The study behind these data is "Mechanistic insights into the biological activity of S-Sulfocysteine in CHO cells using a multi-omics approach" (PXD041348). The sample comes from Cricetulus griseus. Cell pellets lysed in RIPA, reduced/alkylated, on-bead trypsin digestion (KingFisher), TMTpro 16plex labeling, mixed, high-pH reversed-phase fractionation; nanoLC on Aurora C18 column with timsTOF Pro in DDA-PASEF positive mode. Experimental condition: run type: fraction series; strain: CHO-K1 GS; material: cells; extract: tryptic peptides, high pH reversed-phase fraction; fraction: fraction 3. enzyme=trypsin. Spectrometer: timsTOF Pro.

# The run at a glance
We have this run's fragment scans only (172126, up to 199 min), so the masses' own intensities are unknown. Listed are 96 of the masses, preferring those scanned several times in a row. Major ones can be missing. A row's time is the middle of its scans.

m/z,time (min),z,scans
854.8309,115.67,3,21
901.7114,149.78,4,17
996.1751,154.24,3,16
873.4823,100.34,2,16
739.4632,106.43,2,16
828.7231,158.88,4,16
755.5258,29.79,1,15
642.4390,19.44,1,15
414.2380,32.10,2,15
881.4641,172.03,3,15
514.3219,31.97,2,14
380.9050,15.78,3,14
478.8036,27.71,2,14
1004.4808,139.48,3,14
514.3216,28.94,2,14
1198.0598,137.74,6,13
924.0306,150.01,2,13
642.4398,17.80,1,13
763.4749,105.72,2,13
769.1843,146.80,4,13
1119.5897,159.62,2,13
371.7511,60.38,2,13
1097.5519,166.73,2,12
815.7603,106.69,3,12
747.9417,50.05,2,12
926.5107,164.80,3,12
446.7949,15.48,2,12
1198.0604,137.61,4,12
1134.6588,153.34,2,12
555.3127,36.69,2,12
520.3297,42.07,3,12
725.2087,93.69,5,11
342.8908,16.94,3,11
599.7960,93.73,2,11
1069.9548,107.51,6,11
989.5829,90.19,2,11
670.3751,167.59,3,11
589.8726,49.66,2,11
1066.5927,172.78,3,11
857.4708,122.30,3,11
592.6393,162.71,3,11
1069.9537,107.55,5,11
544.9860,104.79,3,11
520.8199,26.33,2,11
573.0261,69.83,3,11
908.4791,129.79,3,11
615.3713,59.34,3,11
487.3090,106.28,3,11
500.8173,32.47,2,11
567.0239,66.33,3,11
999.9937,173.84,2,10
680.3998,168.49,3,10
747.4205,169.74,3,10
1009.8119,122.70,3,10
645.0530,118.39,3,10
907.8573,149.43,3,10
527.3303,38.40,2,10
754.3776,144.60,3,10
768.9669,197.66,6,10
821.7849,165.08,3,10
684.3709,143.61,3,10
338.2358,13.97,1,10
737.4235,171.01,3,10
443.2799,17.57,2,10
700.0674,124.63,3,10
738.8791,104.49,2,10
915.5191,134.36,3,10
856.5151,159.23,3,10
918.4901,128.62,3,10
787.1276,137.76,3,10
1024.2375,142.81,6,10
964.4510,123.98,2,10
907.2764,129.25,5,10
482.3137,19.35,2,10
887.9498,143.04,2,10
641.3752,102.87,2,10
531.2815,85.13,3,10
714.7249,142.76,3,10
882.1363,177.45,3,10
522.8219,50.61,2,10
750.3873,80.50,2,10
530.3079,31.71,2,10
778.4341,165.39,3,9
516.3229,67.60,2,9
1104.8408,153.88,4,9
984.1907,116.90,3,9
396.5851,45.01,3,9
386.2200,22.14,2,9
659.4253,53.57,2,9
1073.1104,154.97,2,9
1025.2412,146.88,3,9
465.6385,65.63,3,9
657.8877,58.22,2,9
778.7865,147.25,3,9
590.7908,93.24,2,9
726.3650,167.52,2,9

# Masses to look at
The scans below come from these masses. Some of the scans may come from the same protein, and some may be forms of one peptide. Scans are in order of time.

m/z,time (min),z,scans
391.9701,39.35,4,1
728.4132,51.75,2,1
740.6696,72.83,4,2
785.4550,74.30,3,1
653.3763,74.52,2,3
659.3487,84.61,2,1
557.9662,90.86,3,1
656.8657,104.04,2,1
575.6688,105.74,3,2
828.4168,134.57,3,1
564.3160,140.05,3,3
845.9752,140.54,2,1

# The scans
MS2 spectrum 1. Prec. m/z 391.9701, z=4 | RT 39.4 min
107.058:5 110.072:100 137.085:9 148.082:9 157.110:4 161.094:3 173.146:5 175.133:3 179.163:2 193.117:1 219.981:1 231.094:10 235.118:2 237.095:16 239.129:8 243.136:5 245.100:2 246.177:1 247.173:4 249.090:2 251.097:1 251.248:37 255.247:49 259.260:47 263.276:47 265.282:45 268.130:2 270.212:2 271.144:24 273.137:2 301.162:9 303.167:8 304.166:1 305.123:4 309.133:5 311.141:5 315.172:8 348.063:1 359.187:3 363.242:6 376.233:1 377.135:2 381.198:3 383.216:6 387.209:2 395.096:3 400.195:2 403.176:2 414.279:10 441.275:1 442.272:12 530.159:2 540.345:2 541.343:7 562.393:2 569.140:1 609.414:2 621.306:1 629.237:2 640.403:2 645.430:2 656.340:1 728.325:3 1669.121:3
Peptide call: [TMTpro]-HVVQPGYPAHR - fair, 80%
Protein: Dephospho-CoA kinase domain-containing protein (Dcakd, G3HLM0), if the peptide is right
Labelled peaks:
107.058 5 none
110.072 100 Imm-H
137.085 9 none
148.082 9 y2-NH3++
157.110 4 y1-H2O
161.094 3 none
173.146 5 none
175.133 3 none
179.163 2 none
193.117 1 none
219.981 1 none
231.094 10 none
235.118 2 none
237.095 16 none
239.129 8 none
243.136 5 none
245.100 2 none
246.177 1 none
247.173 4 none
249.090 2 none
251.097 1 none
251.248 37 none
255.247 49 none
259.260 47 none
263.276 47 none
265.282 45 none
268.130 2 none
270.212 2 none
271.144 24 none
273.137 2 none
301.162 9 none
303.167 8 none
304.166 1 none
305.123 4 none
309.133 5 none
311.141 5 none
315.172 8 none
348.063 1 none
359.187 3 none
363.242 6 none
376.233 1 none
377.135 2 none
381.198 3 none
383.216 6 y3
387.209 2 none
395.096 3 none
400.195 2 none
403.176 2 none
414.279 10 a1
441.275 1 none
442.272 12 b1
530.159 2 none
540.345 2 none
541.343 7 b2
562.393 2 none
569.140 1 none
609.414 2 none
621.306 1 none
629.237 2 none
640.403 2 b3
645.430 2 none
656.340 1 none
728.325 3 none
1669.121 3 none

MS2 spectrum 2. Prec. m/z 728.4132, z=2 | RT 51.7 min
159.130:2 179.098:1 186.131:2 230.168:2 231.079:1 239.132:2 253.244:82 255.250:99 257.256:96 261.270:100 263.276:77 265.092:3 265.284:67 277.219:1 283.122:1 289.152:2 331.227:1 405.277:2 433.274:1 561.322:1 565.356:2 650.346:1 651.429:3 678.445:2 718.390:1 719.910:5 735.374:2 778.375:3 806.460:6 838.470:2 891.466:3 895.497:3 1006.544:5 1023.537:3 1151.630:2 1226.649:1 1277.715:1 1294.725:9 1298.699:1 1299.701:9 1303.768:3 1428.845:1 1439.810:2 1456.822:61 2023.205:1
Peptide call: [TMTpro]-QQGC[Carbamidomethyl]INK[TMTpro] - good, 90%
Protein: Meiosis-specific nuclear structural protein 1 (Mns1, G3GRL2)
Labelled peaks:
159.130 2 none
179.098 1 none
186.131 2 none
230.168 2 none
231.079 1 none
239.132 2 none
253.244 82 none
255.250 99 none
257.256 96 none
261.270 100 none
263.276 77 none
265.092 3 none
265.284 67 none
277.219 1 none
283.122 1 none
289.152 2 none
331.227 1 none
405.277 2 a1
433.274 1 b1
561.322 1 b2
565.356 2 y2
650.346 1 none
651.429 3 none
678.445 2 y3
718.390 1 none
719.910 5 prec-NH3++
735.374 2 none
778.375 3 b4
806.460 6 none
838.470 2 y4
891.466 3 b5
895.497 3 y5
1006.544 5 y6-NH3
1023.537 3 y6
1151.630 2 none
1226.649 1 none
1277.715 1 none
1294.725 9 none
1298.699 1 none
1299.701 9 none
1303.768 3 none
1428.845 1 none
1439.810 2 none
1456.822 61 none
2023.205 1 none

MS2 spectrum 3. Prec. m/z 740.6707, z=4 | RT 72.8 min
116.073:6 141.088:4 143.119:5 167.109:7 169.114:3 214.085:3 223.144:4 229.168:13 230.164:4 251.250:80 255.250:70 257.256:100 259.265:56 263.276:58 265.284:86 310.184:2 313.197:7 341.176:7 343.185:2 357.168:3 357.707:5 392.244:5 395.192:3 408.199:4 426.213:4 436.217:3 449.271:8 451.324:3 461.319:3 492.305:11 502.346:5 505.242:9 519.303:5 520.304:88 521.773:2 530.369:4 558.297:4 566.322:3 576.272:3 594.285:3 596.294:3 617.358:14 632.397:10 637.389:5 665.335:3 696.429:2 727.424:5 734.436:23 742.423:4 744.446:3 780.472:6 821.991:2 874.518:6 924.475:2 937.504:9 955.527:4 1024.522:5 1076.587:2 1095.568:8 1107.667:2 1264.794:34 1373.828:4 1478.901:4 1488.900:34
Peptide call: [TMTpro]-SGAPPPSGSAVSTAPQPK[TMTpro]PADK[TMTpro] - firm, 99%
Protein: non-specific serine/threonine protein kinase (Srpk1, A0A9J7F0Y2)
Labelled peaks:
116.073 6 none
141.088 4 none
143.119 5 none
167.109 7 none
169.114 3 none
214.085 3 none
223.144 4 none
229.168 13 none
230.164 4 none
251.250 80 none
255.250 70 none
257.256 100 none
259.265 56 none
263.276 58 none
265.284 86 none
310.184 2 none
313.197 7 none
341.176 7 none
343.185 2 none
357.168 3 none
357.707 5 none
392.244 5 b1
395.192 3 none
408.199 4 none
426.213 4 none
436.217 3 int. PPPSG
449.271 8 b2
451.324 3 y1
461.319 3 none
492.305 11 a3
502.346 5 none
505.242 9 none
519.303 5 none
520.304 88 b3
521.773 2 none
530.369 4 none
558.297 4 none
566.322 3 none
576.272 3 none
594.285 3 none
596.294 3 none
617.358 14 b4
632.397 10 y6++
637.389 5 y3
665.335 3 none
696.429 2 y7++
727.424 5 none
734.436 23 y4
742.423 4 none
744.446 3 none
780.472 6 y9++
821.991 2 y10-H2O++
874.518 6 y11++
924.475 2 none
937.504 9 b8-H2O
955.527 4 b8
1024.522 5 b9-H2O
1076.587 2 none
1095.568 8 b10-H2O
1107.667 2 none
1264.794 34 none
1373.828 4 y7-H2O
1478.901 4 none
1488.900 34 y8

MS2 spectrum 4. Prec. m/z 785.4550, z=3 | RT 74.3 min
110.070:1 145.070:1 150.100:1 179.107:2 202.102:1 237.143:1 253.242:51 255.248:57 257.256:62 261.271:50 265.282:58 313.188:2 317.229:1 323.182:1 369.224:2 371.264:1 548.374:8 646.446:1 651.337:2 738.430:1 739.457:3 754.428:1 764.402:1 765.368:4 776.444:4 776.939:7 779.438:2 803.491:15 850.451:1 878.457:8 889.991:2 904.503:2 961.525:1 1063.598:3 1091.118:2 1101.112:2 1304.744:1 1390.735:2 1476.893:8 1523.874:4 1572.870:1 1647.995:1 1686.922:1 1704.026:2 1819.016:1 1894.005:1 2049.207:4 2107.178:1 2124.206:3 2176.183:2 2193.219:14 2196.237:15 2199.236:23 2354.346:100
Peptide call: [TMTpro]-GSSDGGLPSGK[TMTpro]PSAPK[TMTpro] - good, 90%
Protein: Proline-, glutamic acid- and leucine-rich protein 1 (Pelp1, A0A8C2LCM9)
Labelled peaks:
110.070 1 none
145.070 1 none
150.100 1 none
179.107 2 none
202.102 1 none
237.143 1 none
253.242 51 none
255.248 57 none
257.256 62 none
261.271 50 none
265.282 58 none
313.188 2 none
317.229 1 none
323.182 1 none
369.224 2 none
371.264 1 none
548.374 8 y2
646.446 1 none
651.337 2 b4
738.430 1 none
739.457 3 none
754.428 1 none
764.402 1 none
765.368 4 b6
776.444 4 b11++
776.939 7 b11++ 13C
779.438 2 prec-H2O+++
803.491 15 y5
850.451 1 none
878.457 8 b7
889.991 2 none
904.503 2 none
961.525 1 none
1063.598 3 none
1091.118 2 none
1101.112 2 none
1304.744 1 none
1390.735 2 none
1476.893 8 y9
1523.874 4 none
1572.870 1 none
1647.995 1 none
1686.922 1 none
1704.026 2 y12
1819.016 1 none
1894.005 1 none
2049.207 4 none
2107.178 1 none
2124.206 3 none
2176.183 2 none
2193.219 14 none
2196.237 15 none
2199.236 23 none
2354.346 100 prec

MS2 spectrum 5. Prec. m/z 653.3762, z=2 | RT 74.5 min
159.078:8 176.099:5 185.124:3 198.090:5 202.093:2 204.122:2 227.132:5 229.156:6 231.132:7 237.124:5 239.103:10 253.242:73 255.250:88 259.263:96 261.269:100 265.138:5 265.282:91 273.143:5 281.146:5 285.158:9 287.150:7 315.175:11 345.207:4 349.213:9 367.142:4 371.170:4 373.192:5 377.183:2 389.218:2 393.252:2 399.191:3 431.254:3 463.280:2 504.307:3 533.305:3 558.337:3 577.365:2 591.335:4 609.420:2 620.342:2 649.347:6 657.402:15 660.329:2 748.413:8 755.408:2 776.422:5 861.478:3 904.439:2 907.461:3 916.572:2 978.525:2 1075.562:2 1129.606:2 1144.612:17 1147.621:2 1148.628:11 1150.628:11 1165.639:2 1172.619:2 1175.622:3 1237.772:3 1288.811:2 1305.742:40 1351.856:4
Peptide call: [TMTpro]-SAADVIAQAR - good, 90%
Protein: Dihydropyrimidinase-related protein 2 (Dpysl2, A0A9J7HDF5)
Labelled peaks:
159.078 8 none
176.099 5 none
185.124 3 none
198.090 5 none
202.093 2 none
204.122 2 none
227.132 5 none
229.156 6 none
231.132 7 none
237.124 5 none
239.103 10 none
253.242 73 none
255.250 88 none
259.263 96 none
261.269 100 none
265.138 5 none
265.282 91 none
273.143 5 none
281.146 5 none
285.158 9 none
287.150 7 none
315.175 11 none
345.207 4 none
349.213 9 none
367.142 4 none
371.170 4 none
373.192 5 none
377.183 2 none
389.218 2 none
393.252 2 none
399.191 3 none
431.254 3 none
463.280 2 b2
504.307 3 none
533.305 3 none
558.337 3 y5
577.365 2 none
591.335 4 none
609.420 2 none
620.342 2 none
649.347 6 b4
657.402 15 y6
660.329 2 none
748.413 8 b5
755.408 2 y7-NH3
776.422 5 none
861.478 3 none
904.439 2 none
907.461 3 none
916.572 2 none
978.525 2 none
1075.562 2 none
1129.606 2 none
1144.612 17 none
1147.621 2 none
1148.628 11 none
1150.628 11 none
1165.639 2 none
1172.619 2 none
1175.622 3 none
1237.772 3 none
1288.811 2 none
1305.742 40 prec
1351.856 4 none

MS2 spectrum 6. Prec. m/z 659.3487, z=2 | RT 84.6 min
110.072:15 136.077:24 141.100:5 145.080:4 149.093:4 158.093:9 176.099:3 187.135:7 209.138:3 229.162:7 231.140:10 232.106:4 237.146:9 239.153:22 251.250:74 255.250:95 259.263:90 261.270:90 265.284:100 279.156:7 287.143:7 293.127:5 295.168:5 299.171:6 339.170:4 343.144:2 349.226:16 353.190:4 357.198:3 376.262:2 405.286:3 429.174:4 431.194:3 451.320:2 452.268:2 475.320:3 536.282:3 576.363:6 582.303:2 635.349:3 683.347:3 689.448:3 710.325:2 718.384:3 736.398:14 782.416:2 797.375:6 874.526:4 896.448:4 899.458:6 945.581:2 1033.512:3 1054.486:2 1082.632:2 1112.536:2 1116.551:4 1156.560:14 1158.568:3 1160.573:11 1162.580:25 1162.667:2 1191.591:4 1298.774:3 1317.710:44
Peptide call: [TMTpro]-AC[Carbamidomethyl]VTYFPR - good, 90%
Protein: Proline-, glutamic acid- and leucine-rich protein 1 (Pelp1, A0A8C2LCM9)
Labelled peaks:
110.072 15 none
136.077 24 Imm-Y
141.100 5 none
145.080 4 none
149.093 4 none
158.093 9 y1-NH3
176.099 3 none
187.135 7 none
209.138 3 none
229.162 7 none
231.140 10 none
232.106 4 none
237.146 9 none
239.153 22 none
251.250 74 none
255.250 95 none
259.263 90 none
261.270 90 none
265.284 100 none
279.156 7 none
287.143 7 none
293.127 5 none
295.168 5 none
299.171 6 none
339.170 4 none
343.144 2 none
349.226 16 none
353.190 4 none
357.198 3 none
376.262 2 none
405.286 3 none
429.174 4 none
431.194 3 none
451.320 2 none
452.268 2 none
475.320 3 none
536.282 3 b2
576.363 6 none
582.303 2 y4
635.349 3 b3
683.347 3 y5
689.448 3 none
710.325 2 none
718.384 3 b4-H2O
736.398 14 b4
782.416 2 y6
797.375 6 none
874.526 4 none
896.448 4 none
899.458 6 b5
945.581 2 none
1033.512 3 none
1054.486 2 none
1082.632 2 none
1112.536 2 none
1116.551 4 none
1156.560 14 none
1158.568 3 none
1160.573 11 none
1162.580 25 none
1162.667 2 none
1191.591 4 none
1298.774 3 none
1317.710 44 none
Probable co-eluting peptide: [TMTpro]-GITINAAHVEYSTAAR (3+), giving 475.320 = b2 | 576.363 = b3 | 689.448 = b4 | 797.375 = y7 | 874.526 = b6 | 896.448 = y8 | 1082.632 = b8

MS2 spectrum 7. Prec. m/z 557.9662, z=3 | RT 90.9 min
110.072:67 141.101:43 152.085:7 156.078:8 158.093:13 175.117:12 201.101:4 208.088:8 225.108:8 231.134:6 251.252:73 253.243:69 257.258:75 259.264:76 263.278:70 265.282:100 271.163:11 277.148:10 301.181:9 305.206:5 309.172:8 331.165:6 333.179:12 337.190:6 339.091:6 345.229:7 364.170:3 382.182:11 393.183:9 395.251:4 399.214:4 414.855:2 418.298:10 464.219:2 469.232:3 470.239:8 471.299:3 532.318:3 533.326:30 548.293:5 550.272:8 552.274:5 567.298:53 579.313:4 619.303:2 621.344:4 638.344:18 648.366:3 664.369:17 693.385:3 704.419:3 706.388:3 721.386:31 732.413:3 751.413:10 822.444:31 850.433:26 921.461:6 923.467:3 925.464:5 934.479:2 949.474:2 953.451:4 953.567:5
Peptide call: [TMTpro]-LDMGEALAPASHR - firm, 99%
Protein: Proline-, glutamic acid- and leucine-rich protein 1 (Pelp1, A0A8C2LCM9)
Labelled peaks:
110.072 67 Imm-H
141.101 43 none
152.085 7 none
156.078 8 none
158.093 13 y1-NH3
175.117 12 y1
201.101 4 none
208.088 8 none
225.108 8 none
231.134 6 none
251.252 73 none
253.243 69 none
257.258 75 none
259.264 76 none
263.278 70 none
265.282 100 none
271.163 11 none
277.148 10 none
301.181 9 none
305.206 5 none
309.172 8 none
331.165 6 none
333.179 12 none
337.190 6 none
339.091 6 none
345.229 7 none
364.170 3 none
382.182 11 y3-NH3
393.183 9 none
395.251 4 none
399.214 4 y3
414.855 2 none
418.298 10 b1
464.219 2 none
469.232 3 none
470.239 8 y4
471.299 3 none
532.318 3 none
533.326 30 b2
548.293 5 none
550.272 8 y5-NH3
552.274 5 none
567.298 53 y5
579.313 4 none
619.303 2 none
621.344 4 none
638.344 18 y6
648.366 3 none
664.369 17 b3
693.385 3 none
704.419 3 none
706.388 3 none
721.386 31 b4
732.413 3 none
751.413 10 y7
822.444 31 y8
850.433 26 b5
921.461 6 b6
923.467 3 none
925.464 5 none
934.479 2 y9-NH3
949.474 2 none
953.451 4 none
953.567 5 none

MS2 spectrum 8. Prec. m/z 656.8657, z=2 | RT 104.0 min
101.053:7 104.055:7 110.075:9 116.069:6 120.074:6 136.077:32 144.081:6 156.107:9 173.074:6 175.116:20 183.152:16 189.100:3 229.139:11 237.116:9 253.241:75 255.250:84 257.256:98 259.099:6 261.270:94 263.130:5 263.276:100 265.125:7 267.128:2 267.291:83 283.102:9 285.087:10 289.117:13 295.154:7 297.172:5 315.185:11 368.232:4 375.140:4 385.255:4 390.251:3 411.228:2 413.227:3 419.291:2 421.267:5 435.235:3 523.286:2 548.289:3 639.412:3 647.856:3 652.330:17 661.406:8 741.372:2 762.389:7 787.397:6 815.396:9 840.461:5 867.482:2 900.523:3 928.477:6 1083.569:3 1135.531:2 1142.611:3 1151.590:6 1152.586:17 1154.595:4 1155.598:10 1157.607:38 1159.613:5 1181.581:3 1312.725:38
Peptide call: [TMTpro]-SMEYLPLR - good, 90%
Protein: Dephospho-CoA kinase domain-containing protein (Dcakd, G3HLM0)
Labelled peaks:
101.053 7 none
104.055 7 Imm-M
110.075 9 none
116.069 6 none
120.074 6 none
136.077 32 Imm-Y
144.081 6 none
156.107 9 none
173.074 6 none
175.116 20 y1
183.152 16 none
189.100 3 none
229.139 11 none
237.116 9 none
253.241 75 none
255.250 84 none
257.256 98 none
259.099 6 none
261.270 94 none
263.130 5 none
263.276 100 none
265.125 7 none
267.128 2 none
267.291 83 none
283.102 9 none
285.087 10 none
289.117 13 none
295.154 7 none
297.172 5 none
315.185 11 none
368.232 4 y3-NH3
375.140 4 none
385.255 4 y3
390.251 3 none
411.228 2 none
413.227 3 none
419.291 2 none
421.267 5 none
435.235 3 none
523.286 2 b2
548.289 3 none
639.412 3 none
647.856 3 prec-H2O++
652.330 17 b3
661.406 8 y5
741.372 2 none
762.389 7 none
787.397 6 a4
815.396 9 b4
840.461 5 none
867.482 2 none
900.523 3 none
928.477 6 b5
1083.569 3 none
1135.531 2 none
1142.611 3 none
1151.590 6 none
1152.586 17 none
1154.595 4 none
1155.598 10 none
1157.607 38 none
1159.613 5 none
1181.581 3 none
1312.725 38 prec

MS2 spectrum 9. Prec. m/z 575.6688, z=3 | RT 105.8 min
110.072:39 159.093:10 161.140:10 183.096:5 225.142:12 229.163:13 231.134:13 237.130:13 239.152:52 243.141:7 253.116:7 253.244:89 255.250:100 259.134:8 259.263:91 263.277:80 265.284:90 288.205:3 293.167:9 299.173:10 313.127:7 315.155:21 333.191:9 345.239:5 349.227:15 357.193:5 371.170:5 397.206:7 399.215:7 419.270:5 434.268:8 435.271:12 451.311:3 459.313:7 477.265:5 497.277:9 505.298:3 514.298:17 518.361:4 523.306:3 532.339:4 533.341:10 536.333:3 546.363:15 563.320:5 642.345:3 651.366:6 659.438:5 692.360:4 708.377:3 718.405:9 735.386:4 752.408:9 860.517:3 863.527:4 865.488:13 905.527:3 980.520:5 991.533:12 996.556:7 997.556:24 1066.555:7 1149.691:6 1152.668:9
Peptide call: [TMTpro]-QLLNSITHPEIR - good, 90%
Protein: Dephospho-CoA kinase domain-containing protein (Dcakd, G3HLM0)
Labelled peaks:
110.072 39 Imm-H
159.093 10 none
161.140 10 none
183.096 5 none
225.142 12 none
229.163 13 none
231.134 13 none
237.130 13 none
239.152 52 none
243.141 7 none
253.116 7 none
253.244 89 none
255.250 100 none
259.134 8 none
259.263 91 none
263.277 80 none
265.284 90 none
288.205 3 y2
293.167 9 none
299.173 10 none
313.127 7 none
315.155 21 none
333.191 9 none
345.239 5 none
349.227 15 none
357.193 5 none
371.170 5 none
397.206 7 none
399.215 7 none
419.270 5 none
434.268 8 none
435.271 12 none
451.311 3 none
459.313 7 none
477.265 5 none
497.277 9 y4-NH3
505.298 3 none
514.298 17 y4
518.361 4 a2
523.306 3 none
532.339 4 none
533.341 10 none
536.333 3 none
546.363 15 b2
563.320 5 none
642.345 3 none
651.366 6 y5
659.438 5 b3
692.360 4 none
708.377 3 none
718.405 9 none
735.386 4 y6-NH3
752.408 9 y6
860.517 3 b5
863.527 4 none
865.488 13 y7
905.527 3 none
980.520 5 none
991.533 12 none
996.556 7 none
997.556 24 none
1066.555 7 y9
1149.691 6 none
1152.668 9 none

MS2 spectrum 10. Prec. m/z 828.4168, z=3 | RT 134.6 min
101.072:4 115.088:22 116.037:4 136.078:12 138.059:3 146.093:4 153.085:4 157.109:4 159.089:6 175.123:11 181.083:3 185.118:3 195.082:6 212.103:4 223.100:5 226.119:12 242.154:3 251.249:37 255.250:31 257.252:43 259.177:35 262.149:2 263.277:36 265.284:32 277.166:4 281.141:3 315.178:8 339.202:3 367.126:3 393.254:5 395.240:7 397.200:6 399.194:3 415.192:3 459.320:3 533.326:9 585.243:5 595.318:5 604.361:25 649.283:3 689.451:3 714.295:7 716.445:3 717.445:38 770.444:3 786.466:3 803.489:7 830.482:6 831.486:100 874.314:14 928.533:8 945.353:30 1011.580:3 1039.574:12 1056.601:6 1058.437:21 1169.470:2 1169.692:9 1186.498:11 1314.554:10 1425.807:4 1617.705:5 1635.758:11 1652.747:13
Peptide call: [TMTpro]-LDALNPQLQQLAC[Carbamidomethyl]EC[Carbamidomethyl]YSR - firm, 99%
Protein: Proline-, glutamic acid- and leucine-rich protein 1 (Pelp1, A0A8C2LCM9)
Labelled peaks:
101.072 4 Imm-Q
115.088 22 none
116.037 4 none
136.078 12 Imm-Y
138.059 3 none
146.093 4 none
153.085 4 none
157.109 4 y1-H2O
159.089 6 none
175.123 11 none
181.083 3 none
185.118 3 none
195.082 6 none
212.103 4 int. NP
223.100 5 none
226.119 12 int. PQ
242.154 3 none
251.249 37 none
255.250 31 none
257.252 43 none
259.177 35 none
262.149 2 y2
263.277 36 none
265.284 32 none
277.166 4 none
281.141 3 none
315.178 8 none
339.202 3 int. PQL
367.126 3 none
393.254 5 none
395.240 7 none
397.200 6 none
399.194 3 none
415.192 3 none
459.320 3 none
533.326 9 b2
585.243 5 y4
595.318 5 int. PQLQQ
604.361 25 b3
649.283 3 none
689.451 3 a4
714.295 7 y5
716.445 3 none
717.445 38 b4
770.444 3 none
786.466 3 none
803.489 7 a5
830.482 6 none
831.486 100 b5
874.314 14 y6
928.533 8 b6
945.353 30 y7
1011.580 3 none
1039.574 12 b7-NH3
1056.601 6 b7
1058.437 21 y8
1169.470 2 y9-NH3
1169.692 9 b8
1186.498 11 y9
1314.554 10 y10
1425.807 4 b10
1617.705 5 none
1635.758 11 none
1652.747 13 y13

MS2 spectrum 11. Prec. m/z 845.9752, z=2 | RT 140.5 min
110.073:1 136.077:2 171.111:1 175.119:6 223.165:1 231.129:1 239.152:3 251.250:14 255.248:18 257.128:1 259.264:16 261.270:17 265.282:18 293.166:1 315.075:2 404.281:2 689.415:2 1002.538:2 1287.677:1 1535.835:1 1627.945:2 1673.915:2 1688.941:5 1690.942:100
Peptide call: [TMTpro]-VLGDLIFNQPDR - good, 90%
Protein: Dephospho-CoA kinase domain-containing protein (Dcakd, G3HLM0)
Labelled peaks:
110.073 1 none
136.077 2 none
171.111 1 none
175.119 6 y1
223.165 1 none
231.129 1 none
239.152 3 none
251.250 14 none
255.248 18 none
257.128 1 none
259.264 16 none
261.270 17 none
265.282 18 none
293.166 1 none
315.075 2 none
404.281 2 b1
689.415 2 b4
1002.538 2 y8
1287.677 1 y11
1535.835 1 none
1627.945 2 none
1673.915 2 none
1688.941 5 none
1690.942 100 prec

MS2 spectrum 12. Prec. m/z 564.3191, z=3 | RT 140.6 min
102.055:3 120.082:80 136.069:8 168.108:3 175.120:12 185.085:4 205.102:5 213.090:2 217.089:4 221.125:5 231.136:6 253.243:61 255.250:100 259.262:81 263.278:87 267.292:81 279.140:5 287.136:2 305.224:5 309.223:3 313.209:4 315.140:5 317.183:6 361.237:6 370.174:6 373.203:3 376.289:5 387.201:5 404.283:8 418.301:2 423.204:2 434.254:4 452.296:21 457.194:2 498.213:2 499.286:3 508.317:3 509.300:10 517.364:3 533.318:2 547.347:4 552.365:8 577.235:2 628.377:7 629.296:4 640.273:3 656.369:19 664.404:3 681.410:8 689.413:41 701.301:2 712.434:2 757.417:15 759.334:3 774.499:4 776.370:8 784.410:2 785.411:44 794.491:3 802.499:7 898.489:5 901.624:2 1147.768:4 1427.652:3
Same neutral mass as scan 11, in a different charge state and at about the same time. Shared peaks include scan 11's b1, b4 and y1.
Peptide call: [TMTpro]-VLGDLIFNQPDR - firm, 99%
Protein: Dephospho-CoA kinase domain-containing protein (Dcakd, G3HLM0)
Labelled peaks:
102.055 3 none
120.082 80 Imm-F
136.069 8 none
168.108 3 none
175.120 12 y1
185.085 4 none
205.102 5 none
213.090 2 none
217.089 4 none
221.125 5 none
231.136 6 none
253.243 61 none
255.250 100 none
259.262 81 none
263.278 87 none
267.292 81 none
279.140 5 none
287.136 2 none
305.224 5 none
309.223 3 none
313.209 4 none
315.140 5 none
317.183 6 none
361.237 6 none
370.174 6 y3-NH3
373.203 3 none
376.289 5 a1
387.201 5 y3
404.283 8 b1
418.301 2 none
423.204 2 none
434.254 4 none
452.296 21 none
457.194 2 none
498.213 2 none
499.286 3 none
508.317 3 none
509.300 10 none
517.364 3 b2
533.318 2 none
547.347 4 none
552.365 8 none
577.235 2 none
628.377 7 none
629.296 4 y5
640.273 3 none
656.369 19 none
664.404 3 none
681.410 8 none
689.413 41 b4
701.301 2 none
712.434 2 none
757.417 15 none
759.334 3 y6-NH3
774.499 4 a5
776.370 8 y6
784.410 2 none
785.411 44 none
794.491 3 none
802.499 7 b5
898.489 5 none
901.624 2 none
1147.768 4 none
1427.652 3 none
Probable co-eluting peptide: [TMTpro]-FGFEIIETK[TMTpro] (3+), giving 552.365 = y2 | 656.369 = b3 | 681.410 = y3 | 785.411 = b4 | 794.491 = y4

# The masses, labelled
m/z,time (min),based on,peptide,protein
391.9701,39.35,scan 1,[TMTpro]-HVVQPGYPAHR (uncertain),"Dcakd, if the peptide is right"
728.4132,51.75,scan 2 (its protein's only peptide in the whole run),[TMTpro]-QQGC[Carbamidomethyl]INK[TMTpro],Mns1 (rests on one peptide)
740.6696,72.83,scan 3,[TMTpro]-SGAPPPSGSAVSTAPQPK[TMTpro]PADK[TMTpro],Srpk1
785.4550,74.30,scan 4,[TMTpro]-GSSDGGLPSGK[TMTpro]PSAPK[TMTpro],Pelp1
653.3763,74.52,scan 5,[TMTpro]-SAADVIAQAR,Dpysl2
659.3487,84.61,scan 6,[TMTpro]-AC[Carbamidomethyl]VTYFPR,Pelp1
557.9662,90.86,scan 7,[TMTpro]-LDMGEALAPASHR,Pelp1
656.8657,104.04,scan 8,[TMTpro]-SMEYLPLR,Dcakd
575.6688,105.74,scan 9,[TMTpro]-QLLNSITHPEIR,Dcakd
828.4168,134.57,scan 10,[TMTpro]-LDALNPQLQQLAC[Carbamidomethyl]EC[Carbamidomethyl]YSR,Pelp1
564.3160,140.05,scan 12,[TMTpro]-VLGDLIFNQPDR,Dcakd
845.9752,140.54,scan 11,[TMTpro]-VLGDLIFNQPDR,Dcakd

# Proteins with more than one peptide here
- Scans 4, 6, 7 and 10: 4 peptides of Proline-, glutamic acid- and leucine-rich protein 1 (Pelp1, A0A8C2LCM9). These scans cover residues 201-208, 225-242, 481-496 and 500-512 of its 1141 residues.
- Scans 8, 9, 11 and 12: 3 peptides of Dephospho-CoA kinase domain-containing protein (Dcakd, G3HLM0). These scans cover residues 68-79, 81-92 and 199-206 of its 231 residues. Scan 1 may belong here too.